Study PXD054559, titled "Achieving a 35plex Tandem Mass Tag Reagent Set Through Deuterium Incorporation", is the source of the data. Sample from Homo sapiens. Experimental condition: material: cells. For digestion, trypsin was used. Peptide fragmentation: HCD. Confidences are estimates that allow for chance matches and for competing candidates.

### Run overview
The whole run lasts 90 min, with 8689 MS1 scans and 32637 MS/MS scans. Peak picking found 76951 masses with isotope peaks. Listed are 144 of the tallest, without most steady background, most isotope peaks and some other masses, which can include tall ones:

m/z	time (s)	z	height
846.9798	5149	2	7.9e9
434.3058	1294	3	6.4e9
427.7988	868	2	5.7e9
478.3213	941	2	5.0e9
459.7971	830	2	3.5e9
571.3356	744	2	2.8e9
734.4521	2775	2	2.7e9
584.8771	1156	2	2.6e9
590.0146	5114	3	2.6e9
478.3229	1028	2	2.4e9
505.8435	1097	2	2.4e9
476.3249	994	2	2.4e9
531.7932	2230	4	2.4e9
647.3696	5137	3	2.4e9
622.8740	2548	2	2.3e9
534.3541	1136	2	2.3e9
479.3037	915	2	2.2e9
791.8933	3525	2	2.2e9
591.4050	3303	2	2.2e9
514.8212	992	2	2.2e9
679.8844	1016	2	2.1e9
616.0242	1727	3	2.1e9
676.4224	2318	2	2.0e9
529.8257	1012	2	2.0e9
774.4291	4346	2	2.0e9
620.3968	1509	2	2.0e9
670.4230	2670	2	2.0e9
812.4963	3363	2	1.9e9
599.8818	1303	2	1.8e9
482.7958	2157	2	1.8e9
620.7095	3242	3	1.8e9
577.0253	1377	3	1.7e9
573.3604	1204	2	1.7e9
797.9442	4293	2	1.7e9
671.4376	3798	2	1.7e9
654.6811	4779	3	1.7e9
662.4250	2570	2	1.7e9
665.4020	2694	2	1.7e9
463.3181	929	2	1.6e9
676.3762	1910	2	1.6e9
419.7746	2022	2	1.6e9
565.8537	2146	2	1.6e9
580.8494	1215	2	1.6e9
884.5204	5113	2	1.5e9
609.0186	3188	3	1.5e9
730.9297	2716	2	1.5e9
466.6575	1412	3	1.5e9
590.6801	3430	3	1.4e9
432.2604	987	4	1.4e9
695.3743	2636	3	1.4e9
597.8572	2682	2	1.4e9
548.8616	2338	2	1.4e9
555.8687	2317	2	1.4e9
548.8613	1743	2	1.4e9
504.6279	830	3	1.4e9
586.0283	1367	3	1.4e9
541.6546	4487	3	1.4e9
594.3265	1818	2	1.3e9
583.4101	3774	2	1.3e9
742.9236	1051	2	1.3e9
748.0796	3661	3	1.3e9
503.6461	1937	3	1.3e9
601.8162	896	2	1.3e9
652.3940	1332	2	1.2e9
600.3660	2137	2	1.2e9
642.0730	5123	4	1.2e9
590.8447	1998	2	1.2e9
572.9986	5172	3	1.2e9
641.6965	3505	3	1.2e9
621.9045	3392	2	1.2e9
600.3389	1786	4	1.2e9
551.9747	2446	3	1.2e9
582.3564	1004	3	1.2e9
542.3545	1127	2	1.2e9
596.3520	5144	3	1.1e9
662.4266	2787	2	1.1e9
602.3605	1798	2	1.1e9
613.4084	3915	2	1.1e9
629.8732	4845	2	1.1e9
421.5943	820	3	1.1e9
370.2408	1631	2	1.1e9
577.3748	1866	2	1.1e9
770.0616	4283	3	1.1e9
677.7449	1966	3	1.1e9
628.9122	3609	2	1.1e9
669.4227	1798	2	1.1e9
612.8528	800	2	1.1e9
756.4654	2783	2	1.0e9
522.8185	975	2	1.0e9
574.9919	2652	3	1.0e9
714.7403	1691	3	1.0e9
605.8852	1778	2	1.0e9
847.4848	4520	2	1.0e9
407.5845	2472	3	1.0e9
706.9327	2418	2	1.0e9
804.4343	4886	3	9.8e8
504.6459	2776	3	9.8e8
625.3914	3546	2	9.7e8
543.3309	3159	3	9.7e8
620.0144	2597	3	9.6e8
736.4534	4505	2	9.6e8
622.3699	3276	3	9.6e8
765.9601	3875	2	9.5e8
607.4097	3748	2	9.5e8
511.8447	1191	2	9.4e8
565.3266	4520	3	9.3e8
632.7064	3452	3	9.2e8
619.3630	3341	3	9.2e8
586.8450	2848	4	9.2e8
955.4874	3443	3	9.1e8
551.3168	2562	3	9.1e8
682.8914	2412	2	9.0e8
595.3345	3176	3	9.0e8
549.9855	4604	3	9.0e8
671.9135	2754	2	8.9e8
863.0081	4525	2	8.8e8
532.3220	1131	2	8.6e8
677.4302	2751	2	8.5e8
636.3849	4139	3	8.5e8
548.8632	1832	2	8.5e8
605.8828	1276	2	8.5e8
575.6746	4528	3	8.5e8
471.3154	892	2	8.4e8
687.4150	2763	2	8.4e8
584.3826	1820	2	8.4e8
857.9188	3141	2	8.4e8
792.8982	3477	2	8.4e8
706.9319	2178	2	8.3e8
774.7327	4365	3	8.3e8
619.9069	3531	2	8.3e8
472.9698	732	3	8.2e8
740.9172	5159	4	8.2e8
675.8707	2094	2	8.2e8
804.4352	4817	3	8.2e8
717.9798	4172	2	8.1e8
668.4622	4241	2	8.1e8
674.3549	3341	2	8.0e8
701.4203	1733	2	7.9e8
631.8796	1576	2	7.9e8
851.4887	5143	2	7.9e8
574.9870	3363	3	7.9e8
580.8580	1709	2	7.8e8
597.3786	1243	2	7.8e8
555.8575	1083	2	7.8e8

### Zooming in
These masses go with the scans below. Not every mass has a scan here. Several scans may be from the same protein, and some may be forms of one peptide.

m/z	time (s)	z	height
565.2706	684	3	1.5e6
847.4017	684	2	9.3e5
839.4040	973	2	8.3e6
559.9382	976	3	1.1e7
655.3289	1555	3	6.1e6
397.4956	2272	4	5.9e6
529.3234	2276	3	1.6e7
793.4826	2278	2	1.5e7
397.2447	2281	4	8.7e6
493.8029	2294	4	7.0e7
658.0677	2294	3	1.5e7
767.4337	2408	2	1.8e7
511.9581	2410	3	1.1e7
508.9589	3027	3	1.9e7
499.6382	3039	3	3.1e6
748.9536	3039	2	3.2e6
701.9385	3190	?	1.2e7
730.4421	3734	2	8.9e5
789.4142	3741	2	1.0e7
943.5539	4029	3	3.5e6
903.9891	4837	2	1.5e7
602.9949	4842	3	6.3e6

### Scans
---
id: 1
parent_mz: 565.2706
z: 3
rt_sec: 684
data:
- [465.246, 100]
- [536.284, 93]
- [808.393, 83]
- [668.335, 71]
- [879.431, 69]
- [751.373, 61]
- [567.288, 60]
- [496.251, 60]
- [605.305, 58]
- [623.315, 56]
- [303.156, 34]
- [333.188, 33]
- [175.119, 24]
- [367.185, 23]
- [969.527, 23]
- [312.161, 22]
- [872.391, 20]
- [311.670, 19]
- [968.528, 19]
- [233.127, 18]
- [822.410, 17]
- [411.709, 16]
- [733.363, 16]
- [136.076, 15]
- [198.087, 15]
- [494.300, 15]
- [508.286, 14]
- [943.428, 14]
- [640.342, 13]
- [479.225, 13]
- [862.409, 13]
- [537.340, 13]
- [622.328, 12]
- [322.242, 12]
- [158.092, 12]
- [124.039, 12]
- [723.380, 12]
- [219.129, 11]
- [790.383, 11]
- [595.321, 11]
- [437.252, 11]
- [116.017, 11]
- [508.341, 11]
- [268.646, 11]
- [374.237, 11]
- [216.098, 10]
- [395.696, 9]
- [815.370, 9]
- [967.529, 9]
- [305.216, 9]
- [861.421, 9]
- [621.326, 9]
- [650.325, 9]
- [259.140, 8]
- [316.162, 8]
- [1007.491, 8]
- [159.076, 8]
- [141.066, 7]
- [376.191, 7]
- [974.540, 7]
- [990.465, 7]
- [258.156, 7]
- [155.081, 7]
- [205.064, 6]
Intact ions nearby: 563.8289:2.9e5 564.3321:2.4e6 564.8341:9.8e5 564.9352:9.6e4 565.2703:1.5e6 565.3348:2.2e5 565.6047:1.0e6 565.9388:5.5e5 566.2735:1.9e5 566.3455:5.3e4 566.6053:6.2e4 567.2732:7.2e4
Best hit: [+304.2071]-C[+57.0215]ASQAGM[+15.9949]TAYGTR
Probability: 0.99
Protein: Calponin-3 (CNN3, Q15417)
Assignments:
136.08,Y immonium
141.07,int AS-H2O
158.09,y1-NH3
159.08,int AS
175.12,y1
198.09,int SQ-H2O
205.06,int GM[+15.9949]
216.10,int SQ
258.16,y2-H2O
259.14,y2-NH3
305.22,cleaved tag
316.16,y3-NH3
333.19,y3
437.25,a1
465.25,b1
479.23,y4-NH3
496.25,y4
508.29,a2
536.28,b2
567.29,y5
595.32,a3
605.31,b3-H2O
623.32,b3
650.33,y6-H2O
668.34,y6
723.38,a4
733.36,b4-H2O
751.37,b4
808.39,y8-CH4SO
815.37,y7
822.41,b5
861.42,b6-H2O
862.41,b6-NH3
872.39,y8
879.43,b6
943.43,y9
1007.49,y10-CH4SO

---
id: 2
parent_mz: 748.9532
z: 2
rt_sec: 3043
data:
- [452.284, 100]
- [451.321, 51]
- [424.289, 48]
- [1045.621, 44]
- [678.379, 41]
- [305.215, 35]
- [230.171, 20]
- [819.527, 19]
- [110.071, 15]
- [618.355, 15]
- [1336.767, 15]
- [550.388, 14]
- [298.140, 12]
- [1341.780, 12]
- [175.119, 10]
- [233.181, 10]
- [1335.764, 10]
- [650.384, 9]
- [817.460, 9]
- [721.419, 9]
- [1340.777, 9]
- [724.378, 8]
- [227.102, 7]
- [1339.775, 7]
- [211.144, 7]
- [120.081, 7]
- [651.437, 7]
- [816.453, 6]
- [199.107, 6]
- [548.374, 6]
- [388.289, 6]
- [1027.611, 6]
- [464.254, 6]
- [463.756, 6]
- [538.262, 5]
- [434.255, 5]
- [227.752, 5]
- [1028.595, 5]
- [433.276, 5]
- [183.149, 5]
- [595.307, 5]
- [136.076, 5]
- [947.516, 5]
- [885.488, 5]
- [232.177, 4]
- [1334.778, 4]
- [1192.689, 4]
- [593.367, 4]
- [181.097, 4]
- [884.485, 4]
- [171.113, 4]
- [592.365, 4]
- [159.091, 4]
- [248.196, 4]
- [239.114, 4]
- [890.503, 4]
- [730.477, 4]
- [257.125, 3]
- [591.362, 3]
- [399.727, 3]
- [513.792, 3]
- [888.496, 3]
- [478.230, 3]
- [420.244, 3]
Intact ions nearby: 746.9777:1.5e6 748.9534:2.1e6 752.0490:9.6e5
Best hit: [+304.2071]-FPEAPTVK[+304.2071]
Probability: 0.95
Protein: Importin-13 (IPO13, O94829)
Assignments:
120.08,F immonium
171.11,int PT-CO
181.10,int PT-H2O
199.11,int PT
227.10,int PE
298.14,int PEA
305.22,cleaved tag
424.29,a1
451.32,y1
452.28,b1
550.39,y2
595.31,int PEAPTV
650.38,a3
651.44,y3
678.38,b3
730.48,y4-H2O
819.53,y5
947.52,b6
1027.61,y7-H2O
1028.60,y7-NH3
1045.62,y7

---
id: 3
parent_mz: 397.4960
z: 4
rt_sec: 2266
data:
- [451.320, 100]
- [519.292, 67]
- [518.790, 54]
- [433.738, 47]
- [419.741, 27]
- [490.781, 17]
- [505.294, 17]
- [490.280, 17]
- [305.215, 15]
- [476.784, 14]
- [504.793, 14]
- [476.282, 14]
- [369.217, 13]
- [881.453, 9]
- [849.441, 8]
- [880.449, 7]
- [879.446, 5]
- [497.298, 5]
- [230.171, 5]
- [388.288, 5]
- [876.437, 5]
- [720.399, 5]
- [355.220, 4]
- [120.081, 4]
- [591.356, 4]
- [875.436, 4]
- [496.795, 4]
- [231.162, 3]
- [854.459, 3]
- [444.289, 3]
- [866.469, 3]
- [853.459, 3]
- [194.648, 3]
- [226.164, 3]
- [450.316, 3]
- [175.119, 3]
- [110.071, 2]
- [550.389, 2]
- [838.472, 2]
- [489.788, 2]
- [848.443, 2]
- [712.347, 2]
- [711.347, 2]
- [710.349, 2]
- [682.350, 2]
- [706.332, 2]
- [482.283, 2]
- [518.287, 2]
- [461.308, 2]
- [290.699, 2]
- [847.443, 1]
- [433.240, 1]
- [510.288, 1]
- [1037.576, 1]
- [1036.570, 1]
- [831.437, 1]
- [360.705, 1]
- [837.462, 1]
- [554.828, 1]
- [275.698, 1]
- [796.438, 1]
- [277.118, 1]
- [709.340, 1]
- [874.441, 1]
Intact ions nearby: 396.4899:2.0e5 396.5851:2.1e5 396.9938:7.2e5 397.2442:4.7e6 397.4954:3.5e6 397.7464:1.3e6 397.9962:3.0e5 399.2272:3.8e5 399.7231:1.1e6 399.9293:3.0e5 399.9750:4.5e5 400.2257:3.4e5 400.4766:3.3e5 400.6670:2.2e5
Best hit: [+304.2071]-RFEELGVK[+304.2071] via the M+1 peak
Probability: 0.99
Protein: Lactoylglutathione lyase (GLO1, Q04760)
Assignments:
120.08,F immonium
226.16,y1++
231.16,b1++
275.70,y2++
277.12,int FE
305.22,cleaved tag
360.71,b3-NH3++
369.22,b3++
433.74,b4++
451.32,y1
490.28,b5++
490.78,b5++ isotope
518.79,b6++
519.29,b6++ isotope
550.39,y2
591.36,b2-NH3
720.40,b3-NH3
838.47,a4
849.44,b4-NH3
866.47,b4
1036.57,b6
1037.58,b6 isotope

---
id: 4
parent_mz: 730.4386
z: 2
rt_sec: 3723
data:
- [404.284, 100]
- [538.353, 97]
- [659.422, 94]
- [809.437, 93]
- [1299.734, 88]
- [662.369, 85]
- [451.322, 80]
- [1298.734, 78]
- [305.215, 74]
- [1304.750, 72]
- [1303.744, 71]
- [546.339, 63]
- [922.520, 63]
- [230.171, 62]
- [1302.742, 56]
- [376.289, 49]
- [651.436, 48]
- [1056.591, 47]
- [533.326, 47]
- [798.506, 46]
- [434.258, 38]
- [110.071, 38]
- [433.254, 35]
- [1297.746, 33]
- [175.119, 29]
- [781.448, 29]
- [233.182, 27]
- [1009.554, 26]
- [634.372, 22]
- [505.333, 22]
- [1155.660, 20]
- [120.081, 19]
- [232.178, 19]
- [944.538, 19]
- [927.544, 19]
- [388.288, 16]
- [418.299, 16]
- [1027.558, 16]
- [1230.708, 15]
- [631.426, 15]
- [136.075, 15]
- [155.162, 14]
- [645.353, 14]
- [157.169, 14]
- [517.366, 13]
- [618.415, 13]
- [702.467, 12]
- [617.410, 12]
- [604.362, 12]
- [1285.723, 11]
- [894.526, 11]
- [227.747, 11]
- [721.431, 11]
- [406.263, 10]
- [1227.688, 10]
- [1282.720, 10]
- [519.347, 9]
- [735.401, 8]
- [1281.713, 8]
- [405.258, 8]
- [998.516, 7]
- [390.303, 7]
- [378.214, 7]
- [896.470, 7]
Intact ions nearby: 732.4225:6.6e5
Best hit: [+304.2071]-VEEFLSK[+304.2071]
Probability: 0.99
Protein: Protein DBF4 homolog A (DBF4, Q9UBU7)
Assignments:
120.08,F immonium
305.22,cleaved tag
376.29,a1
404.28,b1
451.32,y1
505.33,a2
533.33,b2
538.35,y2
634.37,a3
651.44,y3
662.37,b3
721.43,prec-H2O++
798.51,y4
809.44,b4
894.53,a5
922.52,b5
927.54,y5
1009.55,b6
1056.59,y6

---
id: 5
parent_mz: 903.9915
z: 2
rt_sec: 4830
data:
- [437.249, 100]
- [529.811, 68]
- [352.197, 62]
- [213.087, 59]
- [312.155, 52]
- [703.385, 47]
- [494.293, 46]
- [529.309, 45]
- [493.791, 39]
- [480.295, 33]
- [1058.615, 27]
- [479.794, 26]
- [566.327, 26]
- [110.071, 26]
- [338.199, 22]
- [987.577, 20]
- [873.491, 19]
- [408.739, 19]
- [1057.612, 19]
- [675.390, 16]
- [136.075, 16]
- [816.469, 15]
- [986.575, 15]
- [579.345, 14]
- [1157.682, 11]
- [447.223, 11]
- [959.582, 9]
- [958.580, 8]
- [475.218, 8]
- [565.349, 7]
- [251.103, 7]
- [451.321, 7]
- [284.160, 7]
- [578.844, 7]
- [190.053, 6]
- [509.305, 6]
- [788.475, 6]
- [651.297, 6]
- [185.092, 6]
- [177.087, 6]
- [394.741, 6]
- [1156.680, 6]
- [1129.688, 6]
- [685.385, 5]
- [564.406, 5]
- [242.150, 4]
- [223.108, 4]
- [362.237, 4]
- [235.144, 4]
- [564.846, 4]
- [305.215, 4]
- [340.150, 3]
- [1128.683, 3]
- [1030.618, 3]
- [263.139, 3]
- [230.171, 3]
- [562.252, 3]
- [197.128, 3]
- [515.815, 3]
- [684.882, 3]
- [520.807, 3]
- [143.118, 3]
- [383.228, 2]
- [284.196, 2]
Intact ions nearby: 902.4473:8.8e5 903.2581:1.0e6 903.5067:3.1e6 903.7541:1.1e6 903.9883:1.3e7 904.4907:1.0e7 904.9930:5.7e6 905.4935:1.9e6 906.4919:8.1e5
Best hit: [+304.2071]-GFGHIGIAVPDVYSA
Probability: 0.99
Protein: Lactoylglutathione lyase (GLO1, Q04760)
Assignments:
110.07,H immonium
136.08,Y immonium
177.09,y2
242.15,int GIA
284.20,int IGI
305.22,cleaved tag
312.16,int VPD
340.15,y3
362.24,b1
475.22,int PDVY
493.79,b7++
494.29,b7++ isotope
509.31,b2
529.31,b8++
562.25,int PDVYS
566.33,b3
578.84,b9++
651.30,y6
675.39,a4
684.88,b11++
703.39,b4
788.48,a5
816.47,b5
873.49,b6
958.58,a7
959.58,a7 isotope
986.58,b7
1057.61,b8
1128.68,a9
1156.68,b9

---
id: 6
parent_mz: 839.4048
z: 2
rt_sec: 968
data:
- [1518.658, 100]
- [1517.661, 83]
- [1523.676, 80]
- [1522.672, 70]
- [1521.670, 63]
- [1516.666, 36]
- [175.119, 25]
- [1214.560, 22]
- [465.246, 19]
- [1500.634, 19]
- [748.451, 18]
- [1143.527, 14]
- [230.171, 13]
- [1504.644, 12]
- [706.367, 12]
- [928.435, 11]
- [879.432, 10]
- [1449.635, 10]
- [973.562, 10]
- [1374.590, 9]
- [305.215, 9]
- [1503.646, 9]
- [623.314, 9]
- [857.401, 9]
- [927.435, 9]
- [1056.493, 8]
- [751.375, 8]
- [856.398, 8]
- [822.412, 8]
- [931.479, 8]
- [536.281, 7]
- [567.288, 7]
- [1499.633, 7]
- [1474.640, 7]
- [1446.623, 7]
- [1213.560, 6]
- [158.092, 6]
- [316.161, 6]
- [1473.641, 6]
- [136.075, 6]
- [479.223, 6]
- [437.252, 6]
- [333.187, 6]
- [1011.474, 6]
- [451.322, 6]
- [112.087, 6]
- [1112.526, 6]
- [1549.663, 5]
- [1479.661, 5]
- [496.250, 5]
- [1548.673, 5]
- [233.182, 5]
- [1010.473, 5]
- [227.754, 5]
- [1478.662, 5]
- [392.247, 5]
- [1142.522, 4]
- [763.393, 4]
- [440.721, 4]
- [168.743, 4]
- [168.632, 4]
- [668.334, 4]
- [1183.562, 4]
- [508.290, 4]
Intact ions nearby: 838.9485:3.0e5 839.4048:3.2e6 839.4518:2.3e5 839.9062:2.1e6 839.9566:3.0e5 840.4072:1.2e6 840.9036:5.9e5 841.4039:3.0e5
Against scan 1, this peptide measures about 15.99 Da lighter. Shared peaks include that scan's b4, b5, b6, y1, y3, y4, y5 and y6. Moved by the same mass: scan 1's y8 to 856.40, y9 to 927.44.
Best hit: [+304.2071]-C[+57.0215]ASQAGMTAYGTR
Probability: 0.99
Protein: Calponin-3 (CNN3, Q15417)
Assignments:
112.09,R-NH3 immonium
136.08,Y immonium
158.09,y1-NH3
175.12,y1
305.22,cleaved tag
316.16,y3-NH3
333.19,y3
437.25,a1
465.25,b1
479.22,y4-NH3
496.25,y4
508.29,a2
536.28,b2
567.29,y5
623.31,b3
668.33,y6
751.38,b4
822.41,b5
856.40,y8
857.40,y8 isotope
879.43,b6
927.44,y9
1010.47,b7
1011.47,b7 isotope
1142.52,y11
1213.56,y12

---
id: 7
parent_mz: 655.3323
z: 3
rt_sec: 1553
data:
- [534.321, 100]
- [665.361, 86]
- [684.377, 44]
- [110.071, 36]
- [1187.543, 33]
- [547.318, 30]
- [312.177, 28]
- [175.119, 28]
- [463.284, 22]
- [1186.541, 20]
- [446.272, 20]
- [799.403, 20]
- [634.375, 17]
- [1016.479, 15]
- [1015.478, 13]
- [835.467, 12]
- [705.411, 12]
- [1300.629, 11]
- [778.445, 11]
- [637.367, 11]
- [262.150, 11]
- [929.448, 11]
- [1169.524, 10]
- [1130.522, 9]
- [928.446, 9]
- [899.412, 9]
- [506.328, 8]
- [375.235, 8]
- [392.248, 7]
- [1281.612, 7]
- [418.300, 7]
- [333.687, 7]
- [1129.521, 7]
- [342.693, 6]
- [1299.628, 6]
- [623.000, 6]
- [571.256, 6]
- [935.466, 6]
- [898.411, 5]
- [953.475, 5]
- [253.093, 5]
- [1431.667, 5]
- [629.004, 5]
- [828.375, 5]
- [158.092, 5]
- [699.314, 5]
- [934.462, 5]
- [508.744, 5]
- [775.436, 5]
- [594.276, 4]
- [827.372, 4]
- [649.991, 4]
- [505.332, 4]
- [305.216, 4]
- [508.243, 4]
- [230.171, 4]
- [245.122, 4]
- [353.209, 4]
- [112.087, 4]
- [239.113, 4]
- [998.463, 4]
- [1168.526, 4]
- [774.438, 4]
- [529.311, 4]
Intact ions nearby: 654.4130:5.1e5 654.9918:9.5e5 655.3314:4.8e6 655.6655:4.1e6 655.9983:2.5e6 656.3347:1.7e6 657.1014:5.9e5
Best hit: [+304.2071]-SAAMLGNSEDHTALSR
Probability: 0.99
Protein: Sorting nexin-2 (SNX2, O60749)
Assignments:
110.07,H immonium
112.09,R-NH3 immonium
158.09,y1-NH3
175.12,y1
239.11,int HT
245.12,y2-NH3
253.09,int DH
262.15,y2
305.22,cleaved tag
333.69,y6-H2O++
342.69,y6++
375.24,y3
392.25,b1
446.27,y4
463.28,b2
506.33,a3
508.24,y9++
508.74,y9++ isotope
529.31,y5-H2O
534.32,b3
547.32,y5
637.37,a4
665.36,b4
684.38,y6
778.45,b5
799.40,y7
835.47,b6
928.45,y8
1015.48,y9
1016.48,y9 isotope
1129.52,y10
1130.52,y10 isotope
1168.53,y11-H2O
1169.52,y11-NH3
1186.54,y11
1281.61,y12-H2O
1299.63,y12

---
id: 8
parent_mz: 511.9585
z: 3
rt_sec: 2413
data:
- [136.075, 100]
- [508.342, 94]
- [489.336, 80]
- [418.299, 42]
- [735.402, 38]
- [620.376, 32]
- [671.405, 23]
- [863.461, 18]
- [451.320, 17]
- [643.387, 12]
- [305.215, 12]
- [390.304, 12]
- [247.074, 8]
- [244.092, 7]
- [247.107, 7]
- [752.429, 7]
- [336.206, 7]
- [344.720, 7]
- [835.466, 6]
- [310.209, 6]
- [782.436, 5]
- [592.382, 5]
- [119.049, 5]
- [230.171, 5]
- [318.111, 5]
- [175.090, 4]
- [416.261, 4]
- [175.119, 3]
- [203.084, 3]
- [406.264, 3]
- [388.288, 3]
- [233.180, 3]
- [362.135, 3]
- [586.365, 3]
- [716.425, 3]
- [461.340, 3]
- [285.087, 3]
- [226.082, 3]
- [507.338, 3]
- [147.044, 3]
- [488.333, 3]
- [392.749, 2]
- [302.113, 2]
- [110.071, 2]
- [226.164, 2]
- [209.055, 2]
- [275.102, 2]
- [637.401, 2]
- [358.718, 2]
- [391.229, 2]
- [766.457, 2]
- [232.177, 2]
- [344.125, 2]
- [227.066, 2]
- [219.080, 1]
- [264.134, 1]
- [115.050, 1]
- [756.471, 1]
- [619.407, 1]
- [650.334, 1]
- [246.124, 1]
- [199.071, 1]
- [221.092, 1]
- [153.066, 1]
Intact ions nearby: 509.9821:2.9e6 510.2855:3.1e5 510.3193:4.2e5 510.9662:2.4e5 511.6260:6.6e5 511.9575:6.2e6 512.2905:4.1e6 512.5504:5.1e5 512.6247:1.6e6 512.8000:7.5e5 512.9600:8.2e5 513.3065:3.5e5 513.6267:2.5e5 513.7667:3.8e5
Best hit: [+304.2071]-IAMDQYGK[+304.2071]
Probability: 0.99
Protein: DnaJ homolog subfamily C member 13 (DNAJC13, O75165)
Assignments:
136.08,Y immonium
175.09,int AM-CO
203.08,int AM
219.08,int MD-CO
221.09,int YG
226.16,y1++
244.09,int DQ
247.07,int MD
305.22,cleaved tag
318.11,int AMD
336.21,y3++
390.30,a1
418.30,b1
451.32,y1
461.34,a2
489.34,b2
508.34,y2
592.38,a3
620.38,b3
671.41,y3
735.40,b4
782.44,y4-NH3
835.47,a5
863.46,b5

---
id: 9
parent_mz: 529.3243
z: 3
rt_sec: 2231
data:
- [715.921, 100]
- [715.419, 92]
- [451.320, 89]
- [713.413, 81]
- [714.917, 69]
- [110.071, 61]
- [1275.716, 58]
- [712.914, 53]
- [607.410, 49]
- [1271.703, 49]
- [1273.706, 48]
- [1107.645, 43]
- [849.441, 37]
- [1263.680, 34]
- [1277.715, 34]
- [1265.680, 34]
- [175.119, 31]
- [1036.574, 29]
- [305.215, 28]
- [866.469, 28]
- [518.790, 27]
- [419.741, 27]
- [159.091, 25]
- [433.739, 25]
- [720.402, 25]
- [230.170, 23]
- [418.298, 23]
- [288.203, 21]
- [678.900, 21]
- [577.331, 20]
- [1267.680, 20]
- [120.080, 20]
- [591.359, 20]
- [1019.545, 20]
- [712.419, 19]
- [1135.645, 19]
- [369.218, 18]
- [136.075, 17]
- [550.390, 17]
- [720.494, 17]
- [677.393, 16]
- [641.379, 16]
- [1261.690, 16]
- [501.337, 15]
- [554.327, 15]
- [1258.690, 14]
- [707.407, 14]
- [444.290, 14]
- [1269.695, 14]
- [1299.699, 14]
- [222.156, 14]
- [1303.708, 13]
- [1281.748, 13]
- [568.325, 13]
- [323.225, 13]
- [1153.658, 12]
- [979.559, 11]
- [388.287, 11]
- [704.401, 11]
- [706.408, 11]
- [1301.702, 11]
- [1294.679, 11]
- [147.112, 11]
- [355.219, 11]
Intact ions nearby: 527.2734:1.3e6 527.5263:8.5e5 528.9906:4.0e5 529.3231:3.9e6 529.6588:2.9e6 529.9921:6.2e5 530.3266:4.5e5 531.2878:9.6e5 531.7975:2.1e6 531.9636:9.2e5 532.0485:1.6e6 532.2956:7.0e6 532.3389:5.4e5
Best hit: [+304.2071]-RFEELGVK[+304.2071]
Probability: 0.99
Protein: Lactoylglutathione lyase (GLO1, Q04760)
Assignments:
120.08,F immonium
305.22,cleaved tag
369.22,b3++
433.74,b4++
451.32,y1
518.79,b6++
550.39,y2
554.33,y7-H2O++
568.33,b7++
591.36,b2-NH3
607.41,y3
720.40,b3-NH3
720.49,y4
849.44,b4-NH3
866.47,b4
979.56,b5
1019.55,b6-NH3
1036.57,b6
1107.65,y7-H2O
1135.65,b7

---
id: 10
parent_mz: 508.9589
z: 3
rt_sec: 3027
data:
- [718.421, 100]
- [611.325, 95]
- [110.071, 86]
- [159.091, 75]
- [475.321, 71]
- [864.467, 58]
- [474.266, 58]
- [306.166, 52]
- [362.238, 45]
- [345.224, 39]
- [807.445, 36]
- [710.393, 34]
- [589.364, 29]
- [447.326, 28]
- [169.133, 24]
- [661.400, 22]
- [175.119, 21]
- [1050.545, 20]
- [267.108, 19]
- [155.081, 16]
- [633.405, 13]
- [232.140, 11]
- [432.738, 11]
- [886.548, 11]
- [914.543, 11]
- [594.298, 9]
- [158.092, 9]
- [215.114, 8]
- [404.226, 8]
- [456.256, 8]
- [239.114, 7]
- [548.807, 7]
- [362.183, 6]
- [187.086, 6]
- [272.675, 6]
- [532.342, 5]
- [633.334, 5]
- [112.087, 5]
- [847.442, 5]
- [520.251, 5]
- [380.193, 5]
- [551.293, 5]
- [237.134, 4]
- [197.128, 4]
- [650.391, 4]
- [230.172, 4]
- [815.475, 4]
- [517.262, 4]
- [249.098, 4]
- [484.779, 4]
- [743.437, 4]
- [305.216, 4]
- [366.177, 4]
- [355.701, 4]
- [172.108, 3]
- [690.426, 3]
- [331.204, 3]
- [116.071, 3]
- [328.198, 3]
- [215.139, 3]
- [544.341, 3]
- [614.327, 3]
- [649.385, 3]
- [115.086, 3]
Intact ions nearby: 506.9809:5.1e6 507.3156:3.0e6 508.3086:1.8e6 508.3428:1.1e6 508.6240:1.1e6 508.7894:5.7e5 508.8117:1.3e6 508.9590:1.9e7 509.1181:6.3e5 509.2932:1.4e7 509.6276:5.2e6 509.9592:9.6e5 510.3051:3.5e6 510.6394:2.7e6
Best hit: [+304.2071]-GLWGPVHELGR
Probability: 0.99
Protein: TRPM8 channel-associated factor 1 (TCAF1, Q9Y4C2)
Assignments:
110.07,H immonium
112.09,R-NH3 immonium
155.08,int GP
158.09,y1-NH3
159.09,W immonium
169.13,int PV-CO
175.12,y1
197.13,int PV
215.11,y2-NH3
232.14,y2
237.13,int VH
239.11,int HE-CO
249.10,int HE-H2O
267.11,int HE
305.22,cleaved tag
306.17,y5++
328.20,y3-NH3
345.22,y3
355.70,y6++
362.18,int HEL-H2O
362.24,b1
366.18,int VHE
380.19,int HEL
404.23,y7++
432.74,y8++
447.33,a2
456.26,y4-H2O
474.27,y4
475.32,b2
517.26,y9-NH3++
594.30,y5-NH3
611.33,y5
633.33,int PVHELG
633.41,a3
661.40,b3
690.43,a4
710.39,y6
718.42,b4
807.45,y7
815.48,b5
847.44,y8-NH3
864.47,y8
886.55,a6
914.54,b6
1050.55,y9

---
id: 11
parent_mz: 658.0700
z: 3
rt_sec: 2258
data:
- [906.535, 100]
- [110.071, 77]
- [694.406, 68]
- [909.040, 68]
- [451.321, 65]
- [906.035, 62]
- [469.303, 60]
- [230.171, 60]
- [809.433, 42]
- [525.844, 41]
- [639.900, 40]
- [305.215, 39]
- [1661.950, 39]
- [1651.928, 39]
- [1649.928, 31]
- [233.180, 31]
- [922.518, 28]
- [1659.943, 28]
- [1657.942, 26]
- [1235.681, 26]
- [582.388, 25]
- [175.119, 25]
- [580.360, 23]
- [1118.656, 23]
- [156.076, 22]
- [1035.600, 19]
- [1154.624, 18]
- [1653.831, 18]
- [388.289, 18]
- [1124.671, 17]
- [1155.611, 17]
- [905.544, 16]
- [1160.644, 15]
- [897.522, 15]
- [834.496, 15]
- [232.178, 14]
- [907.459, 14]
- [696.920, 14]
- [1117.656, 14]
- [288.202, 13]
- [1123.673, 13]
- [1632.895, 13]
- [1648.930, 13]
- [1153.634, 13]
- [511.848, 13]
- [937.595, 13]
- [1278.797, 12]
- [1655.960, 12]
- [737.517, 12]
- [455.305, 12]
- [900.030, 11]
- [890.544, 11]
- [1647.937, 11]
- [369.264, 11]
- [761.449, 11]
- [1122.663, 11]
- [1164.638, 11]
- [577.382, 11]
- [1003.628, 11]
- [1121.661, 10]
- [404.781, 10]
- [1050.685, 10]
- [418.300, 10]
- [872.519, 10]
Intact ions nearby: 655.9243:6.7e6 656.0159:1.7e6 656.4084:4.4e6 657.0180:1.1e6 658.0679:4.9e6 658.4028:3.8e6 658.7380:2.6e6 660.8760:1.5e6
Best hit: [+304.2071]-K[+304.2071]AELLDNEK[+304.2071]
Probability: 0.90
Assignments:
305.22,cleaved tag
369.26,b1++
404.78,b2++
451.32,y1
469.30,b3++
525.84,b4++
580.36,y2
582.39,b5++
639.90,b6++
694.41,y3
696.92,b7++
737.52,b1
761.45,b8++
809.43,y4
922.52,y5
937.60,b3
1035.60,y6
1050.69,b4
1164.64,y7
1235.68,y8
1278.80,b6

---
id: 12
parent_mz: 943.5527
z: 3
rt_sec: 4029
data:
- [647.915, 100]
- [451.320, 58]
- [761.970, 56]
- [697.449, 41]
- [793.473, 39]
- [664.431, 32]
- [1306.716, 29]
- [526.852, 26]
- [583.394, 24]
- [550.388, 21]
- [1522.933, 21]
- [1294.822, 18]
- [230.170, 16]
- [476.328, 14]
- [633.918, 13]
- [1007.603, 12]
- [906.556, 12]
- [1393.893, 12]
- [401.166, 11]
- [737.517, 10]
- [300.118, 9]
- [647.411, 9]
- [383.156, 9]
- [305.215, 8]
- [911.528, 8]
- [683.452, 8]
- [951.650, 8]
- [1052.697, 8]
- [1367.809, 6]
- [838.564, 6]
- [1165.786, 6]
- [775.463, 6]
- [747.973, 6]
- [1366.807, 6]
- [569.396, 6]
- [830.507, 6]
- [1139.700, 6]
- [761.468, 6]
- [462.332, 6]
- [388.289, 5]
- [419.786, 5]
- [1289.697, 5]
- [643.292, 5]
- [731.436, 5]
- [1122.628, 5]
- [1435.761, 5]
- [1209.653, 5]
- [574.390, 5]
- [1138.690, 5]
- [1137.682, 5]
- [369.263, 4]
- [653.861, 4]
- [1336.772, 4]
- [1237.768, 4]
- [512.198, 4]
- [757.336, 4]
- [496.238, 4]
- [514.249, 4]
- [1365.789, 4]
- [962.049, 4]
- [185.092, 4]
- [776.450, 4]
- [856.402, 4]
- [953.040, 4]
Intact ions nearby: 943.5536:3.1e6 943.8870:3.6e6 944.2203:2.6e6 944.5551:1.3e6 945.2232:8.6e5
Best hit: [+304.2071]-K[+304.2071]TITLEVEPSDTIENVK[+304.2071]
Probability: 0.99
Protein: Ubiquitin-ribosomal protein eL40 fusion protein (UBA52, P62987) (or a close relative)
Assignments:
185.09,int PS
300.12,int PSD
305.22,cleaved tag
369.26,b1++
401.17,int PSDT
419.79,b2++
451.32,y1
476.33,b3++
514.25,int PSDTI
526.85,b4++
550.39,y2
574.39,b5-H2O++
583.39,b5++
643.29,int PSDTIE
647.41,y3-NH3
647.92,b6++
653.86,y9++
664.43,y3
697.45,b7++
737.52,b1
761.97,b8++
775.46,y4-H2O
776.45,y4-NH3
793.47,y4
838.56,b2
906.56,y5
911.53,b11++
951.65,b3
953.04,b12-H2O++
962.05,b12++
1007.60,y6
1052.70,b4
1122.63,y7
1165.79,b5
1289.70,y9-NH3
1294.82,b6
1306.72,y9
1393.89,b7
1435.76,y10
1522.93,b8

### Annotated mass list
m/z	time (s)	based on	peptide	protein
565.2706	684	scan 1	[+304.2071]-C[+57.0215]ASQAGM[+15.9949]TAYGTR	CNN3
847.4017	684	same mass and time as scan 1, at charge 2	[+304.2071]-C[+57.0215]ASQAGM[+15.9949]TAYGTR	CNN3
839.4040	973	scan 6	[+304.2071]-C[+57.0215]ASQAGMTAYGTR	CNN3
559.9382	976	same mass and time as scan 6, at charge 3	[+304.2071]-C[+57.0215]ASQAGMTAYGTR	CNN3
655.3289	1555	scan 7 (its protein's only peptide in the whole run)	[+304.2071]-SAAMLGNSEDHTALSR	SNX2 (rests on one peptide)
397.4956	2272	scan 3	[+304.2071]-RFEELGVK[+304.2071] via the M+1 peak	GLO1
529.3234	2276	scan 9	[+304.2071]-RFEELGVK[+304.2071]	GLO1
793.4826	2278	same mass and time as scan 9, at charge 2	[+304.2071]-RFEELGVK[+304.2071]	GLO1
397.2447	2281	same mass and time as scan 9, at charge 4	[+304.2071]-RFEELGVK[+304.2071]	GLO1
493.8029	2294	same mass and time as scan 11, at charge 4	[+304.2071]-K[+304.2071]AELLDNEK[+304.2071]	-
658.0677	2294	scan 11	[+304.2071]-K[+304.2071]AELLDNEK[+304.2071]	-
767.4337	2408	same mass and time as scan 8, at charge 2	[+304.2071]-IAMDQYGK[+304.2071]	DNAJC13
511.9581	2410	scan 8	[+304.2071]-IAMDQYGK[+304.2071]	DNAJC13
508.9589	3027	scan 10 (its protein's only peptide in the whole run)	[+304.2071]-GLWGPVHELGR	TCAF1 (rests on one peptide)
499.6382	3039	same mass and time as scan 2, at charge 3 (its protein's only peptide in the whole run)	[+304.2071]-FPEAPTVK[+304.2071]	IPO13 (rests on one peptide)
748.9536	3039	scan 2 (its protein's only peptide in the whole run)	[+304.2071]-FPEAPTVK[+304.2071]	IPO13 (rests on one peptide)
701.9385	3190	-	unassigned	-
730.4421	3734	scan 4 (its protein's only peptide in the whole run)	[+304.2071]-VEEFLSK[+304.2071]	DBF4 (rests on one peptide)
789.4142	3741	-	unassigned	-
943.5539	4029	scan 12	[+304.2071]-K[+304.2071]TITLEVEPSDTIENVK[+304.2071]	UBA52 (or a close relative)
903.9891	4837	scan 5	[+304.2071]-GFGHIGIAVPDVYSA	GLO1
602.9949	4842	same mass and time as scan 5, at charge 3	[+304.2071]-GFGHIGIAVPDVYSA	GLO1

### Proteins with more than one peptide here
- Scans 3, 5 and 9: 2 peptides of Lactoylglutathione lyase (GLO1, Q04760). These scans cover residues 124-138 and 141-148 of its 184 residues.